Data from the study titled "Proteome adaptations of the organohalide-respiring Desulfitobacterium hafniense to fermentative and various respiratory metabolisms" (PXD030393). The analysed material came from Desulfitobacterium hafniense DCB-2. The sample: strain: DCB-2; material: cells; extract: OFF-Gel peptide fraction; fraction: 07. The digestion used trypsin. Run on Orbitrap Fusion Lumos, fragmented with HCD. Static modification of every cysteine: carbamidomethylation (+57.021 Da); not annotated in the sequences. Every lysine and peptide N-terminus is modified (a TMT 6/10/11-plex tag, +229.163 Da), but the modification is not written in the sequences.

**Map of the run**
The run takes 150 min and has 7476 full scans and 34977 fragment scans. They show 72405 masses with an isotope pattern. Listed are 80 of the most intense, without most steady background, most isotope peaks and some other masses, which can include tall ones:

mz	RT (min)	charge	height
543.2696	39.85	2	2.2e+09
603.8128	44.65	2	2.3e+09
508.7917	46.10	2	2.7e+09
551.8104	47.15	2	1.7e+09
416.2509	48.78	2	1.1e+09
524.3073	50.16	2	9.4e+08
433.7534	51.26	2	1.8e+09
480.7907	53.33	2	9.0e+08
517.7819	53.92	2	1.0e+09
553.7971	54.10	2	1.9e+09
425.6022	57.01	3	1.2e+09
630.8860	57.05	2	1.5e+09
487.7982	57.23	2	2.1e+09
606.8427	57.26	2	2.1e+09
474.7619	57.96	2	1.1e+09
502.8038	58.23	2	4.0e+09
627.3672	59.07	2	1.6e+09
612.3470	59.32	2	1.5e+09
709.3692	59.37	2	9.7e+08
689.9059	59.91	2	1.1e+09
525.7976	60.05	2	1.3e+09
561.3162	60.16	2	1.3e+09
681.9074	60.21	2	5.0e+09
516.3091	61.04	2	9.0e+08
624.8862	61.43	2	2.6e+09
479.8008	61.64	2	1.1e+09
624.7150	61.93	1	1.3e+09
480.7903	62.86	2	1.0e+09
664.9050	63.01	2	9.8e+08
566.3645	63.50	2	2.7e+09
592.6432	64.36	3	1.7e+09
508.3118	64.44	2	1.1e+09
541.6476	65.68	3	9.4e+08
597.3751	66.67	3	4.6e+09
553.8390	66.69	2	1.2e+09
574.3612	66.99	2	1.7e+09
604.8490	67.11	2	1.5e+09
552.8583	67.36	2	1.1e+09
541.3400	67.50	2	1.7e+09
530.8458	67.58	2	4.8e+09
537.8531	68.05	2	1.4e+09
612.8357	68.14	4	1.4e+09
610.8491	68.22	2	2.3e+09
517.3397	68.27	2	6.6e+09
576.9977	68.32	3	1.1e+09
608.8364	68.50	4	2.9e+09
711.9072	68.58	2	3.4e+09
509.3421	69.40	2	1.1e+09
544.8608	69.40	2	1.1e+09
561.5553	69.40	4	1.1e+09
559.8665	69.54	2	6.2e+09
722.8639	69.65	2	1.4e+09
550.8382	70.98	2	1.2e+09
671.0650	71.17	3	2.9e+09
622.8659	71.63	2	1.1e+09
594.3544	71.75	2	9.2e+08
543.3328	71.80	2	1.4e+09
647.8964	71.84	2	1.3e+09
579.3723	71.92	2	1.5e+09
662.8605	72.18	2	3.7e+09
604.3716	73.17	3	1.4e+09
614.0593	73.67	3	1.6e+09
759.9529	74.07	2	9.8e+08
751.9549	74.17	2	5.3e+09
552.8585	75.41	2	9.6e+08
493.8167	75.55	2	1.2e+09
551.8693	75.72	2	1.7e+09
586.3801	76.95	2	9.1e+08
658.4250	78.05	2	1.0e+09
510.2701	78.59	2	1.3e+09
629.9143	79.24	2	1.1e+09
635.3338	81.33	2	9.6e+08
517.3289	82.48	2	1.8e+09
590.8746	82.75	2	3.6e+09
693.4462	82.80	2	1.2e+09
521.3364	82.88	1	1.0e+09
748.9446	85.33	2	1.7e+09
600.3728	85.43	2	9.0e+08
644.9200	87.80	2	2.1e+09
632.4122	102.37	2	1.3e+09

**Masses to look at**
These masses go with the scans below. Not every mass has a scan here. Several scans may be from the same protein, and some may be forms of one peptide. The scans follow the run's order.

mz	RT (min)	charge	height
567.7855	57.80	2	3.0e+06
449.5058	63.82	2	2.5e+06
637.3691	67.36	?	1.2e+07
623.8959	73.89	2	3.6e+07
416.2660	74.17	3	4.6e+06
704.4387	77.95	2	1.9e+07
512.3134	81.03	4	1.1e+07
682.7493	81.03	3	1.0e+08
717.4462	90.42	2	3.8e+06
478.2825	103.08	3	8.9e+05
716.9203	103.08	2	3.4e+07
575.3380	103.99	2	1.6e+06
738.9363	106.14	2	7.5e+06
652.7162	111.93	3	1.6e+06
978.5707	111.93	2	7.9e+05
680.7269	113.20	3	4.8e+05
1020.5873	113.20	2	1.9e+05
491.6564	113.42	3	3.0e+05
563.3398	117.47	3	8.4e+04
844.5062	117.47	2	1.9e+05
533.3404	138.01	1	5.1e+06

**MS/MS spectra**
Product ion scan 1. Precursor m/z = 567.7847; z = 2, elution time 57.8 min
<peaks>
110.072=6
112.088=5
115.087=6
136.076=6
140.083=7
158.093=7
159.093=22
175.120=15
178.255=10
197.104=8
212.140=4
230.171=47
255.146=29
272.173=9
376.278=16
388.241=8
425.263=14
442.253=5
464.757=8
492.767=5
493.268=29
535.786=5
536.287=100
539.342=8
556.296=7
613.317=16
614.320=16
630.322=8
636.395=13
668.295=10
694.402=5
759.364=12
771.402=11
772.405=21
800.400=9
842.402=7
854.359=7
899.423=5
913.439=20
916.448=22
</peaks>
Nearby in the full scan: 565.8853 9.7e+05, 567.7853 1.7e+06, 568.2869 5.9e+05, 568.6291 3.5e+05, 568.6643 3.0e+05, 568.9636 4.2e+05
Potential peptides:
1) M[+15.9949]ENGWPR: fairly high
From: Uncharacterized protein (Dhaf_2923, B8FYM3)
Ion assignments: 112.09 (imm. R-17) | 158.09 (y1-17) | 159.09 (imm. W) | 175.12 (y1) | 230.17 (whole tag) | 255.15 (y2-17) | 272.17 (y2) | 442.25 (b2-64) | 535.79 (precursor-64^2) | 556.30 (b3-64) | 613.32 (b4-64)

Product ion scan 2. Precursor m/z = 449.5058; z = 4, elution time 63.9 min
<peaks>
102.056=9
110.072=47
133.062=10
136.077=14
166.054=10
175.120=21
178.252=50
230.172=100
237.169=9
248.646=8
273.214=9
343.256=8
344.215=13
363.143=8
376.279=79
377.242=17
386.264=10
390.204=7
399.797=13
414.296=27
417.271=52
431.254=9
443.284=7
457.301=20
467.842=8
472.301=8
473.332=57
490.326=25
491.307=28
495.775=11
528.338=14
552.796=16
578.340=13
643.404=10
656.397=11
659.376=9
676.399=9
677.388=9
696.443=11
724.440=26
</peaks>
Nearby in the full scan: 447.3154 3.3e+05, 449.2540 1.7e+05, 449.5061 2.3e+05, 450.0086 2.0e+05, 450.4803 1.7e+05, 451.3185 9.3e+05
Potential peptides:
1) FIPHHENISDK: high
From: Cation diffusion facilitator family transporter (Dhaf_2381, B8FTH6)
Ion assignments: 102.06 (imm. E) | 110.07 (imm. H) | 230.17 (whole tag) | 376.28 (y1) | 377.24 (b1) | 431.25 (b5^2) | 490.33 (b2) | 491.31 (y2) | 495.78 (b6^2) | 552.80 (b7^2) | 578.34 (y3) | 696.44 (a4) | 724.44 (b4)

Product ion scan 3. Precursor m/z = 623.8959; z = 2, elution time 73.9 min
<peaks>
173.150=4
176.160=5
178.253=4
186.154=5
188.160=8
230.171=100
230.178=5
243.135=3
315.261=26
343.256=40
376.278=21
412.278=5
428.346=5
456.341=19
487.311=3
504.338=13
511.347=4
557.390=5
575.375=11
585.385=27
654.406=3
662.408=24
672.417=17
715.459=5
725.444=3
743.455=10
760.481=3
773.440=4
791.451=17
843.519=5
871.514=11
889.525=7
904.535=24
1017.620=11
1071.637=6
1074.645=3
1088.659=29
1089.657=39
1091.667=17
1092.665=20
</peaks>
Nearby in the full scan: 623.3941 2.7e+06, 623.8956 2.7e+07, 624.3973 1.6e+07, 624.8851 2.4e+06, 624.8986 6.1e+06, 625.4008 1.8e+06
Potential peptides:
1) LLESAQK: high
From: Glucose-1-phosphate thymidylyltransferase (Dhaf_4472, B8FWH6)
Ion assignments: 230.17 (whole tag) | 243.14 (internal LE) | 315.26 (a1) | 343.26 (b1) | 376.28 (y1) | 428.35 (a2) | 456.34 (b2) | 487.31 (y2-17) | 504.34 (y2) | 557.39 (a3) | 575.38 (y3) | 585.39 (b3) | 654.41 (b4-18) | 662.41 (y4) | 672.42 (b4) | 715.46 (a5) | 725.44 (b5-18) | 743.46 (b5) | 773.44 (y5-18) | 791.45 (y5) | 843.52 (a6) | 871.51 (b6) | 904.54 (y6)

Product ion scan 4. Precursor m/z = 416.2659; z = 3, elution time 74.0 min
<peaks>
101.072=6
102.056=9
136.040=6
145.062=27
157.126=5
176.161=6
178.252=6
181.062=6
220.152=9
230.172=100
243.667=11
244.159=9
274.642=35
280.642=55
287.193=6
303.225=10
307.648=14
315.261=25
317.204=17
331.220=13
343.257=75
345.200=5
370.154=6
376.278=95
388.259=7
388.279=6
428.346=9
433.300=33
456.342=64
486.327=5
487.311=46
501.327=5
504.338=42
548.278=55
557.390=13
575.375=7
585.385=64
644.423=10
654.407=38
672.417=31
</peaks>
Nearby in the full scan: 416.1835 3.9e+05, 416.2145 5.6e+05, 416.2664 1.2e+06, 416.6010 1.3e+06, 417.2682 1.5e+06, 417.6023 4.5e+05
Same neutral mass as scan 3, in a different charge state and at about the same time. Recurring here: scan 3's b1, b2, b3, b4, y1, y2 and y3.
Potential peptides:
1) LLESAQK: high
From: Glucose-1-phosphate thymidylyltransferase (Dhaf_4472, B8FWH6)
Ion assignments: 101.07 (imm. Q) | 102.06 (imm. E) | 230.17 (whole tag) | 244.16 (y2-17^2) | 315.26 (a1) | 343.26 (b1) | 376.28 (y1) | 428.35 (a2) | 456.34 (b2) | 486.33 (y2-18) | 487.31 (y2-17) | 504.34 (y2) | 557.39 (a3) | 575.38 (y3) | 585.39 (b3) | 644.42 (a4) | 654.41 (b4-18) | 672.42 (b4)

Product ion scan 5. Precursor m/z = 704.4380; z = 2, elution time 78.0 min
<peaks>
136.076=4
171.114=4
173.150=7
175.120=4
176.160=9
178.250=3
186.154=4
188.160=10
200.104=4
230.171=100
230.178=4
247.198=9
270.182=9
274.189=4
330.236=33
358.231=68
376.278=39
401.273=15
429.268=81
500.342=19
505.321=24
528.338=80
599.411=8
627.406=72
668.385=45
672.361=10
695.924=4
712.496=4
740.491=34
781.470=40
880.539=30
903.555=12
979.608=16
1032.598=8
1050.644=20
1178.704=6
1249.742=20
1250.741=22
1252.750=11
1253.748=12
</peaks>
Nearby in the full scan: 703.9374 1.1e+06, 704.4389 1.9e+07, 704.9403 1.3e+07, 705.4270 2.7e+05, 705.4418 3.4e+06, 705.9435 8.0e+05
Potential peptides:
1) QAVVIYEK: high
From: SAF domain protein (Dhaf_3274, B8G2E2)
Ion assignments: 136.08 (imm. Y) | 171.11 (internal AV) | 230.17 (whole tag) | 270.18 (internal AVV) | 330.24 (a1) | 358.23 (b1) | 376.28 (y1) | 401.27 (a2) | 429.27 (b2) | 500.34 (a3) | 505.32 (y2) | 528.34 (b3) | 599.41 (a4) | 627.41 (b4) | 668.39 (y3) | 695.92 (precursor-17^2) | 712.50 (a5) | 740.49 (b5) | 781.47 (y4) | 880.54 (y5) | 903.56 (b6) | 979.61 (y6) | 1032.60 (b7) | 1050.64 (y7)

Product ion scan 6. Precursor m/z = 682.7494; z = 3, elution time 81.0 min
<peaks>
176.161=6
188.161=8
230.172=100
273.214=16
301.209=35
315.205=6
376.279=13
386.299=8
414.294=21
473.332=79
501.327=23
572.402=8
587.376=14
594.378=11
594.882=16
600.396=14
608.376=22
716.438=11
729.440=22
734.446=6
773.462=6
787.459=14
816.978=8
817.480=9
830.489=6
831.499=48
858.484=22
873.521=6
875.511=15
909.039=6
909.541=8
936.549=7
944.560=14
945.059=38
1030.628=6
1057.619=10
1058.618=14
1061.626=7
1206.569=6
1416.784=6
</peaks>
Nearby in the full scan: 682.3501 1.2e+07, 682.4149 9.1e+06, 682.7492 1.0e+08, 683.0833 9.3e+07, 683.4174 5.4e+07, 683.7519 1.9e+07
Potential peptides:
1) AISVEEKPFNPK: high
From: Glucose-1-phosphate thymidylyltransferase (Dhaf_4472, B8FWH6)
Ion assignments: 230.17 (whole tag) | 273.21 (a1) | 301.21 (b1) | 376.28 (y1) | 386.30 (a2) | 414.29 (b2) | 473.33 (y2) | 501.33 (b3) | 572.40 (a4) | 587.38 (y3) | 594.88 (y6^2) | 600.40 (b4) | 608.38 (b7^2) | 716.44 (y4-18) | 729.44 (b5) | 734.45 (y4) | 773.46 (y9^2) | 787.46 (b10^2) | 816.98 (y10^2) | 817.48 (y10^2 isotope) | 830.49 (a6) | 831.50 (y5) | 858.48 (b6) | 873.52 (y11^2)

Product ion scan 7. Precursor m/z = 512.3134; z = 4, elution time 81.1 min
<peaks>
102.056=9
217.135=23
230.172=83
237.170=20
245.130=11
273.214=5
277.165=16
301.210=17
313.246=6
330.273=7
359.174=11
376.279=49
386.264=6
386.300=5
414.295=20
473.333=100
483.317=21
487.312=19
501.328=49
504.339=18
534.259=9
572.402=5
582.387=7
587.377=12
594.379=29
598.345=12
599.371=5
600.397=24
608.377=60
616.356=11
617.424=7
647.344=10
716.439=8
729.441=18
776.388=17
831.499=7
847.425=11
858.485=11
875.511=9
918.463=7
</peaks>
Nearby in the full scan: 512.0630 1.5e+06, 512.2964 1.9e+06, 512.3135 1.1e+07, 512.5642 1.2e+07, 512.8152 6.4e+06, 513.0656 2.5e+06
The same neutral mass as scan 6, in a different charge state and at about the same time. The peaks in common include scan 6's b4, b5, b6, b7^2, y1, y2, y3 and y5.
Potential peptides:
1) AISVEEKPFNPK: high
From: Glucose-1-phosphate thymidylyltransferase (Dhaf_4472, B8FWH6)
Ion assignments: 102.06 (imm. E) | 217.14 (internal PF-28) | 230.17 (whole tag) | 237.17 (y2^2) | 245.13 (internal PF) | 273.21 (a1) | 301.21 (b1) | 359.17 (internal PFN) | 376.28 (y1) | 386.30 (a2) | 414.30 (b2) | 473.33 (y2) | 483.32 (b3-18) | 487.31 (internal EK) | 501.33 (b3) | 572.40 (a4) | 582.39 (b4-18) | 587.38 (y3) | 598.35 (internal EEK-18) | 599.37 (b7-18^2) | 600.40 (b4) | 608.38 (b7^2) | 616.36 (internal EEK) | 716.44 (y4-18) | 729.44 (b5) | 831.50 (y5) | 858.49 (b6)

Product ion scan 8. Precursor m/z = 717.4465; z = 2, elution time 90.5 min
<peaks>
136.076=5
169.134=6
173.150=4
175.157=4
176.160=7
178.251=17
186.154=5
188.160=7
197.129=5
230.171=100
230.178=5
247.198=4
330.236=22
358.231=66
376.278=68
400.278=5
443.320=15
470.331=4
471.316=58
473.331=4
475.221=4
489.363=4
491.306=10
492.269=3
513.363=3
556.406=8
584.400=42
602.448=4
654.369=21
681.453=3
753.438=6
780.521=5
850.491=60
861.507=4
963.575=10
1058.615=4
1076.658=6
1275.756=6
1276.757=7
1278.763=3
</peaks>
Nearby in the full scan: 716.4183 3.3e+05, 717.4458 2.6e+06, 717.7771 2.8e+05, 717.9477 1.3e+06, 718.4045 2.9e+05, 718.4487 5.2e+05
Potential peptides:
1) QLLPVYDK: high
From: Glucose-1-phosphate thymidylyltransferase (Dhaf_4472, B8FWH6)
Ion assignments: 136.08 (imm. Y) | 169.13 (internal PV-28) | 197.13 (internal PV) | 230.17 (whole tag) | 330.24 (a1) | 358.23 (b1) | 376.28 (y1) | 443.32 (a2) | 471.32 (b2) | 475.22 (internal PVYD) | 491.31 (y2) | 556.41 (a3) | 584.40 (b3) | 654.37 (y3) | 681.45 (b4) | 753.44 (y4) | 780.52 (b5) | 850.49 (y5) | 963.58 (y6) | 1058.62 (b7) | 1076.66 (y7)

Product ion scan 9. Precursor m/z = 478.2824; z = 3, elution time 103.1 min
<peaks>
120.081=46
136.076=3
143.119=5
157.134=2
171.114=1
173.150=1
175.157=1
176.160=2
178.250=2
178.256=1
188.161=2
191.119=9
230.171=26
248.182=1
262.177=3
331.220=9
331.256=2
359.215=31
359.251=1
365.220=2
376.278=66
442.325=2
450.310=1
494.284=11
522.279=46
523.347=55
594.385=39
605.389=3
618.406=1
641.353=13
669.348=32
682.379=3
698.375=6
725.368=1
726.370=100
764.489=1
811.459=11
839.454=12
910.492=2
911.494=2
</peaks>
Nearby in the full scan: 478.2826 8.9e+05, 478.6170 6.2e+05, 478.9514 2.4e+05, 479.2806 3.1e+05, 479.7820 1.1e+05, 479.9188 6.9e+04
Potential peptides:
1) EYFGIAFK: high
From: Extracellular solute-binding protein family 3 (Dhaf_4752, B8FYZ5)
Ion assignments: 120.08 (imm. F) | 136.08 (imm. Y) | 143.12 (internal GI-28) | 171.11 (internal GI) | 230.17 (whole tag) | 262.18 (y2^2) | 331.22 (a1) | 359.22 (b1) | 359.25 (y1-17) | 376.28 (y1) | 494.28 (a2) | 522.28 (b2) | 523.35 (y2) | 594.39 (y3) | 641.35 (a3) | 669.35 (b3) | 698.38 (a4) | 726.37 (b4) | 764.49 (y5) | 811.46 (a5) | 839.45 (b5) | 910.49 (b6)

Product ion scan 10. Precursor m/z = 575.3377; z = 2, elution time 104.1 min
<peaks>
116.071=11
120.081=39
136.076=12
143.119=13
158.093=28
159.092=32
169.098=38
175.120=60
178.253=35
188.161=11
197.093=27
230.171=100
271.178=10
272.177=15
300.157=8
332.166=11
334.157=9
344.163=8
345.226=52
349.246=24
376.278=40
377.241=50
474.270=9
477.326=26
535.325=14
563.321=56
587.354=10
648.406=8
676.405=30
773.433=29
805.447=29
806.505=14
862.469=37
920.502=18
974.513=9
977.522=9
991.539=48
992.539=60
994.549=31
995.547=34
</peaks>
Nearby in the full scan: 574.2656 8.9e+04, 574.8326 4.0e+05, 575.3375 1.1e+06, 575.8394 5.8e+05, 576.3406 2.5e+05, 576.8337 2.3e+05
Potential peptides:
1) FWIEGLR: high
From: Phosphatidylglycerol--prolipoprotein diacylglyceryl transferase (lgt, B8FP79)
Ion assignments: 120.08 (imm. F) | 158.09 (y1-17) | 159.09 (imm. W) | 175.12 (y1) | 230.17 (whole tag) | 271.18 (y2-17) | 300.16 (internal IEG) | 345.23 (y3) | 349.25 (a1) | 377.24 (b1) | 474.27 (y4) | 535.33 (a2) | 563.32 (b2) | 587.35 (y5) | 648.41 (a3) | 676.41 (b3) | 773.43 (y6) | 805.45 (b4) | 862.47 (b5)

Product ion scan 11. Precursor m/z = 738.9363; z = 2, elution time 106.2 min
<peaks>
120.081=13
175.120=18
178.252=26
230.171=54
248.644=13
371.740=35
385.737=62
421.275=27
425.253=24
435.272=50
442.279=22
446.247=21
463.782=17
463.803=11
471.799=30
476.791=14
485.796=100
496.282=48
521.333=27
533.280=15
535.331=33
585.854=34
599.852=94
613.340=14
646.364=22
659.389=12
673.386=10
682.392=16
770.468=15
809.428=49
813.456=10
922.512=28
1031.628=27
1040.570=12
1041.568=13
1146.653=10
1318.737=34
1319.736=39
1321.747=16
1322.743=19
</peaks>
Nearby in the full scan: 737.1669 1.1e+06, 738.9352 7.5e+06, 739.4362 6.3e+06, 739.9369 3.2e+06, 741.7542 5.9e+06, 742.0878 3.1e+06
Potential peptides:
1) TDSLYLIPGLR: high
From: Phosphatidylglycerol--prolipoprotein diacylglyceryl transferase (lgt, B8FP79)
Ion assignments: 175.12 (y1) | 230.17 (whole tag) | 425.25 (y4-17) | 442.28 (y4) | 446.25 (b2) | 533.28 (b3) | 646.36 (b4) | 809.43 (b5) | 922.51 (b6) | 1031.63 (y9) | 1146.65 (y10)

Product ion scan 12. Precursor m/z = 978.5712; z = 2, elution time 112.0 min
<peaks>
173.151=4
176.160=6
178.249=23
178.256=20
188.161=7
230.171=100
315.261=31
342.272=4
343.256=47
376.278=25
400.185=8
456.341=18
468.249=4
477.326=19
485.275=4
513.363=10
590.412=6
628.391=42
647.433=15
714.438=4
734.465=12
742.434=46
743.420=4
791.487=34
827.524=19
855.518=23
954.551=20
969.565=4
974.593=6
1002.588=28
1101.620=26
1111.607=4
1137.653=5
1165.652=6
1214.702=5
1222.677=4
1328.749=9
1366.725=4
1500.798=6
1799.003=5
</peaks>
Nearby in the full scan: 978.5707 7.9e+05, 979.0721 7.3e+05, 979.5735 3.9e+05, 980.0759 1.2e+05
Potential peptides:
1) ILGDNIFYGSGLTK: high
From: Glucose-1-phosphate thymidylyltransferase (Dhaf_4472, B8FWH6)
Ion assignments: 230.17 (whole tag) | 315.26 (a1) | 343.26 (b1) | 376.28 (y1) | 400.19 (internal LGDN) | 456.34 (b2) | 477.33 (y2) | 513.36 (b3) | 590.41 (y3) | 628.39 (b4) | 647.43 (y4) | 714.44 (a5) | 734.47 (y5) | 742.43 (b5) | 791.49 (y6) | 827.52 (a6) | 855.52 (b6) | 954.55 (y7) | 969.57 (precursor-18^2) | 974.59 (a7) | 1002.59 (b7) | 1101.62 (y8) | 1137.65 (a8) | 1165.65 (b8) | 1214.70 (y9) | 1222.68 (b9) | 1328.75 (y10) | 1366.73 (b11) | 1500.80 (y12)

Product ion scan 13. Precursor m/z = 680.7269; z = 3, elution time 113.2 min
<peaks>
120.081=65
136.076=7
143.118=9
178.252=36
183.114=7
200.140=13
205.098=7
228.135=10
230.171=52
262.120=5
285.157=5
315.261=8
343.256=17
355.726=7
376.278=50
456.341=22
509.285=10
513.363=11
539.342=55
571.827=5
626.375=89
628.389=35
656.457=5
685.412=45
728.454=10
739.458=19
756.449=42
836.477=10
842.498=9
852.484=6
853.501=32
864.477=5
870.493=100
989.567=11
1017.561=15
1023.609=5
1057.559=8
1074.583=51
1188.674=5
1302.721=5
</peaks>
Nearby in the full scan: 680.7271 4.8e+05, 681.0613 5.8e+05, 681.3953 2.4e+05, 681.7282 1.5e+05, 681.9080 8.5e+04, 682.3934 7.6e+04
Potential peptides:
1) LLGDGANFGINLSYK: high
From: Glucose-1-phosphate thymidylyltransferase (Dhaf_4472, B8FWH6)
Ion assignments: 120.08 (imm. F) | 136.08 (imm. Y) | 200.14 (internal IN-28) | 205.10 (internal FG) | 228.14 (internal IN) | 230.17 (whole tag) | 262.12 (internal NF) | 285.16 (internal GIN) | 315.26 (a1) | 343.26 (b1) | 376.28 (y1) | 456.34 (b2) | 513.36 (b3) | 539.34 (y2) | 626.38 (y3) | 628.39 (b4) | 685.41 (b5) | 728.45 (a6) | 739.46 (y4) | 756.45 (b6) | 836.48 (y5-17) | 842.50 (a7) | 852.48 (b7-18) | 853.50 (y5) | 870.49 (b7) | 989.57 (a8) | 1017.56 (b8) | 1023.61 (y7) | 1057.56 (b9-17) | 1074.58 (b9)

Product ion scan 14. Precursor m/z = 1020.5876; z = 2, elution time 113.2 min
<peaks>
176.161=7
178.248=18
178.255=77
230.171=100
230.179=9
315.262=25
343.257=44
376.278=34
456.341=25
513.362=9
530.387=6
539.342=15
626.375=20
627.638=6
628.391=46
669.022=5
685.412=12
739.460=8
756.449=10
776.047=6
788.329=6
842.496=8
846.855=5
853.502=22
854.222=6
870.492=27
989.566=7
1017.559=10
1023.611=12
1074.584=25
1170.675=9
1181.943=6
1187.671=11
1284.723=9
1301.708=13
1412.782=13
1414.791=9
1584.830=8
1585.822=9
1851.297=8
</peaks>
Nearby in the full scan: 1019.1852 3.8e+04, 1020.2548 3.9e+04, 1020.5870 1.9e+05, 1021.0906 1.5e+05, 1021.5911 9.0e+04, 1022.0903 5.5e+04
The same neutral mass as scan 13, in a different charge state and at about the same time. Recurring here: that scan's b8, b9, y1, y2, y3, y4, y5 and y7.
Potential peptides:
1) LLGDGANFGINLSYK: high
From: Glucose-1-phosphate thymidylyltransferase (Dhaf_4472, B8FWH6)
Ion assignments: 230.17 (whole tag) | 315.26 (a1) | 343.26 (b1) | 376.28 (y1) | 456.34 (b2) | 513.36 (b3) | 539.34 (y2) | 626.38 (y3) | 628.39 (b4) | 685.41 (b5) | 739.46 (y4) | 756.45 (b6) | 842.50 (a7) | 853.50 (y5) | 870.49 (b7) | 989.57 (a8) | 1017.56 (b8) | 1023.61 (y7) | 1074.58 (b9) | 1170.68 (y8) | 1187.67 (b10) | 1284.72 (y9) | 1301.71 (b11) | 1412.78 (y11) | 1414.79 (b12) | 1584.83 (y13) | 1585.82 (y13 isotope)

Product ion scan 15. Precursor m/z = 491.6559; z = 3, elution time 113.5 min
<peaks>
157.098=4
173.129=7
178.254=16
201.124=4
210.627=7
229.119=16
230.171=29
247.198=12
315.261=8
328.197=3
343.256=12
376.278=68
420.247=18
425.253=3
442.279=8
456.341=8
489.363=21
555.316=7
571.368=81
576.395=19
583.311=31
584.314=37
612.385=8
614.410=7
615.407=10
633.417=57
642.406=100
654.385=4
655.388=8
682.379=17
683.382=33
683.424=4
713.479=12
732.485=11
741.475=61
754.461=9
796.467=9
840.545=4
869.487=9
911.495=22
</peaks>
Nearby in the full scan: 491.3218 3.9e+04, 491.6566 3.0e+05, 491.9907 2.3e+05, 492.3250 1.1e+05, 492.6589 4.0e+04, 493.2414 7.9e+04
Potential peptides:
1) IIDAVVGSLK: high
From: Uncharacterized protein (Dhaf_2923, B8FYM3)
Ion assignments: 157.10 (internal VG) | 173.13 (internal SL-28) | 201.12 (internal SL) | 229.12 (internal ID) | 230.17 (whole tag) | 315.26 (a1) | 343.26 (b1) | 376.28 (y1) | 456.34 (b2) | 489.36 (y2) | 571.37 (b3) | 576.40 (y3) | 614.41 (a4) | 615.41 (y4-18) | 633.42 (y4) | 642.41 (b4) | 713.48 (a5) | 732.49 (y5) | 741.48 (b5) | 840.55 (b6)

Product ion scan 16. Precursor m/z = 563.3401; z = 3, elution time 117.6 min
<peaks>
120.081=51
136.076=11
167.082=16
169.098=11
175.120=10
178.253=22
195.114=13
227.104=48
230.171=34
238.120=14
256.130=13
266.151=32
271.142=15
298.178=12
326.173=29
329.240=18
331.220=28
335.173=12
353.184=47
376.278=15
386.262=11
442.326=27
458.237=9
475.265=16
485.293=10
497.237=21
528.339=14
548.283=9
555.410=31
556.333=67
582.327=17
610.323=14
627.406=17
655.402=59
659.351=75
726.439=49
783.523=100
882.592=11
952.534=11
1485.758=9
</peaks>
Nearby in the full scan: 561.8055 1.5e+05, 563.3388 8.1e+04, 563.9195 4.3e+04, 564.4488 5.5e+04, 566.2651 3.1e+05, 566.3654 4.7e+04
Potential peptides:
1) VILIDVFPSATAGR: fairly high
From: Molybdopterin oxidoreductase (Dhaf_0478, B8FTZ6)
Ion assignments: 120.08 (imm. F) | 175.12 (y1) | 230.17 (whole tag) | 238.12 (internal PSA-18) | 256.13 (internal PSA) | 329.24 (b1) | 442.33 (b2) | 458.24 (y5-17) | 475.27 (y5) | 555.41 (b3) | 659.35 (y7) | 783.52 (b5) | 882.59 (b6)

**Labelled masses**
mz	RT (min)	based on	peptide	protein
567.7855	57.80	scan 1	M[+15.9949]ENGWPR	Uncharacterized protein (B8FYM3)
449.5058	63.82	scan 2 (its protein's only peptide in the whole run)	FIPHHENISDK	Cation diffusion facilitator family transporter (B8FTH6) (rests on one peptide)
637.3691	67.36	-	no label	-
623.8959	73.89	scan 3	LLESAQK	Glucose-1-phosphate thymidylyltransferase (B8FWH6)
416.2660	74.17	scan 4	LLESAQK	Glucose-1-phosphate thymidylyltransferase (B8FWH6)
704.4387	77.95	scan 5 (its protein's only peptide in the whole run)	QAVVIYEK	SAF domain protein (B8G2E2) (rests on one peptide)
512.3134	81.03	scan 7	AISVEEKPFNPK	Glucose-1-phosphate thymidylyltransferase (B8FWH6)
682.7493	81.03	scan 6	AISVEEKPFNPK	Glucose-1-phosphate thymidylyltransferase (B8FWH6)
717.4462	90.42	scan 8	QLLPVYDK	Glucose-1-phosphate thymidylyltransferase (B8FWH6)
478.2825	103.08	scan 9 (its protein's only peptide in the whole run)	EYFGIAFK	Extracellular solute-binding protein family 3 (B8FYZ5) (rests on one peptide)
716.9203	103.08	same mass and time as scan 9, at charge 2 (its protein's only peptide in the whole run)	EYFGIAFK	Extracellular solute-binding protein family 3 (B8FYZ5) (rests on one peptide)
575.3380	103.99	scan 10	FWIEGLR	lgt
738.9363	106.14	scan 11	TDSLYLIPGLR	lgt
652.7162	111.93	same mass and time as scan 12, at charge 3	ILGDNIFYGSGLTK	Glucose-1-phosphate thymidylyltransferase (B8FWH6)
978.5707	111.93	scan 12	ILGDNIFYGSGLTK	Glucose-1-phosphate thymidylyltransferase (B8FWH6)
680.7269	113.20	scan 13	LLGDGANFGINLSYK	Glucose-1-phosphate thymidylyltransferase (B8FWH6)
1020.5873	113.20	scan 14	LLGDGANFGINLSYK	Glucose-1-phosphate thymidylyltransferase (B8FWH6)
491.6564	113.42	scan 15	IIDAVVGSLK	Uncharacterized protein (B8FYM3)
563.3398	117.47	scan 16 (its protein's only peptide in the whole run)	VILIDVFPSATAGR	Molybdopterin oxidoreductase (B8FTZ6) (rests on one peptide)
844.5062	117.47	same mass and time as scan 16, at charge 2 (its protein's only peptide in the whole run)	VILIDVFPSATAGR	Molybdopterin oxidoreductase (B8FTZ6) (rests on one peptide)
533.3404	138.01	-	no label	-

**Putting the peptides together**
- Scans 1 and 15: 2 peptides of Uncharacterized protein (Dhaf_2923, B8FYM3). These scans cover residues 150-159 and 204-210 of its 415 residues.
- Scans 3, 4, 6, 7, 8, 12, 13 and 14: 5 peptides of Glucose-1-phosphate thymidylyltransferase (Dhaf_4472, B8FWH6). These scans cover residues 24-31, 64-78, 105-118, 154-165 and 266-272 of its 292 residues.
- Scans 10 and 11: 2 peptides of Phosphatidylglycerol--prolipoprotein diacylglyceryl transferase (lgt, B8FP79). These scans cover residues 214-231 of its 271 residues.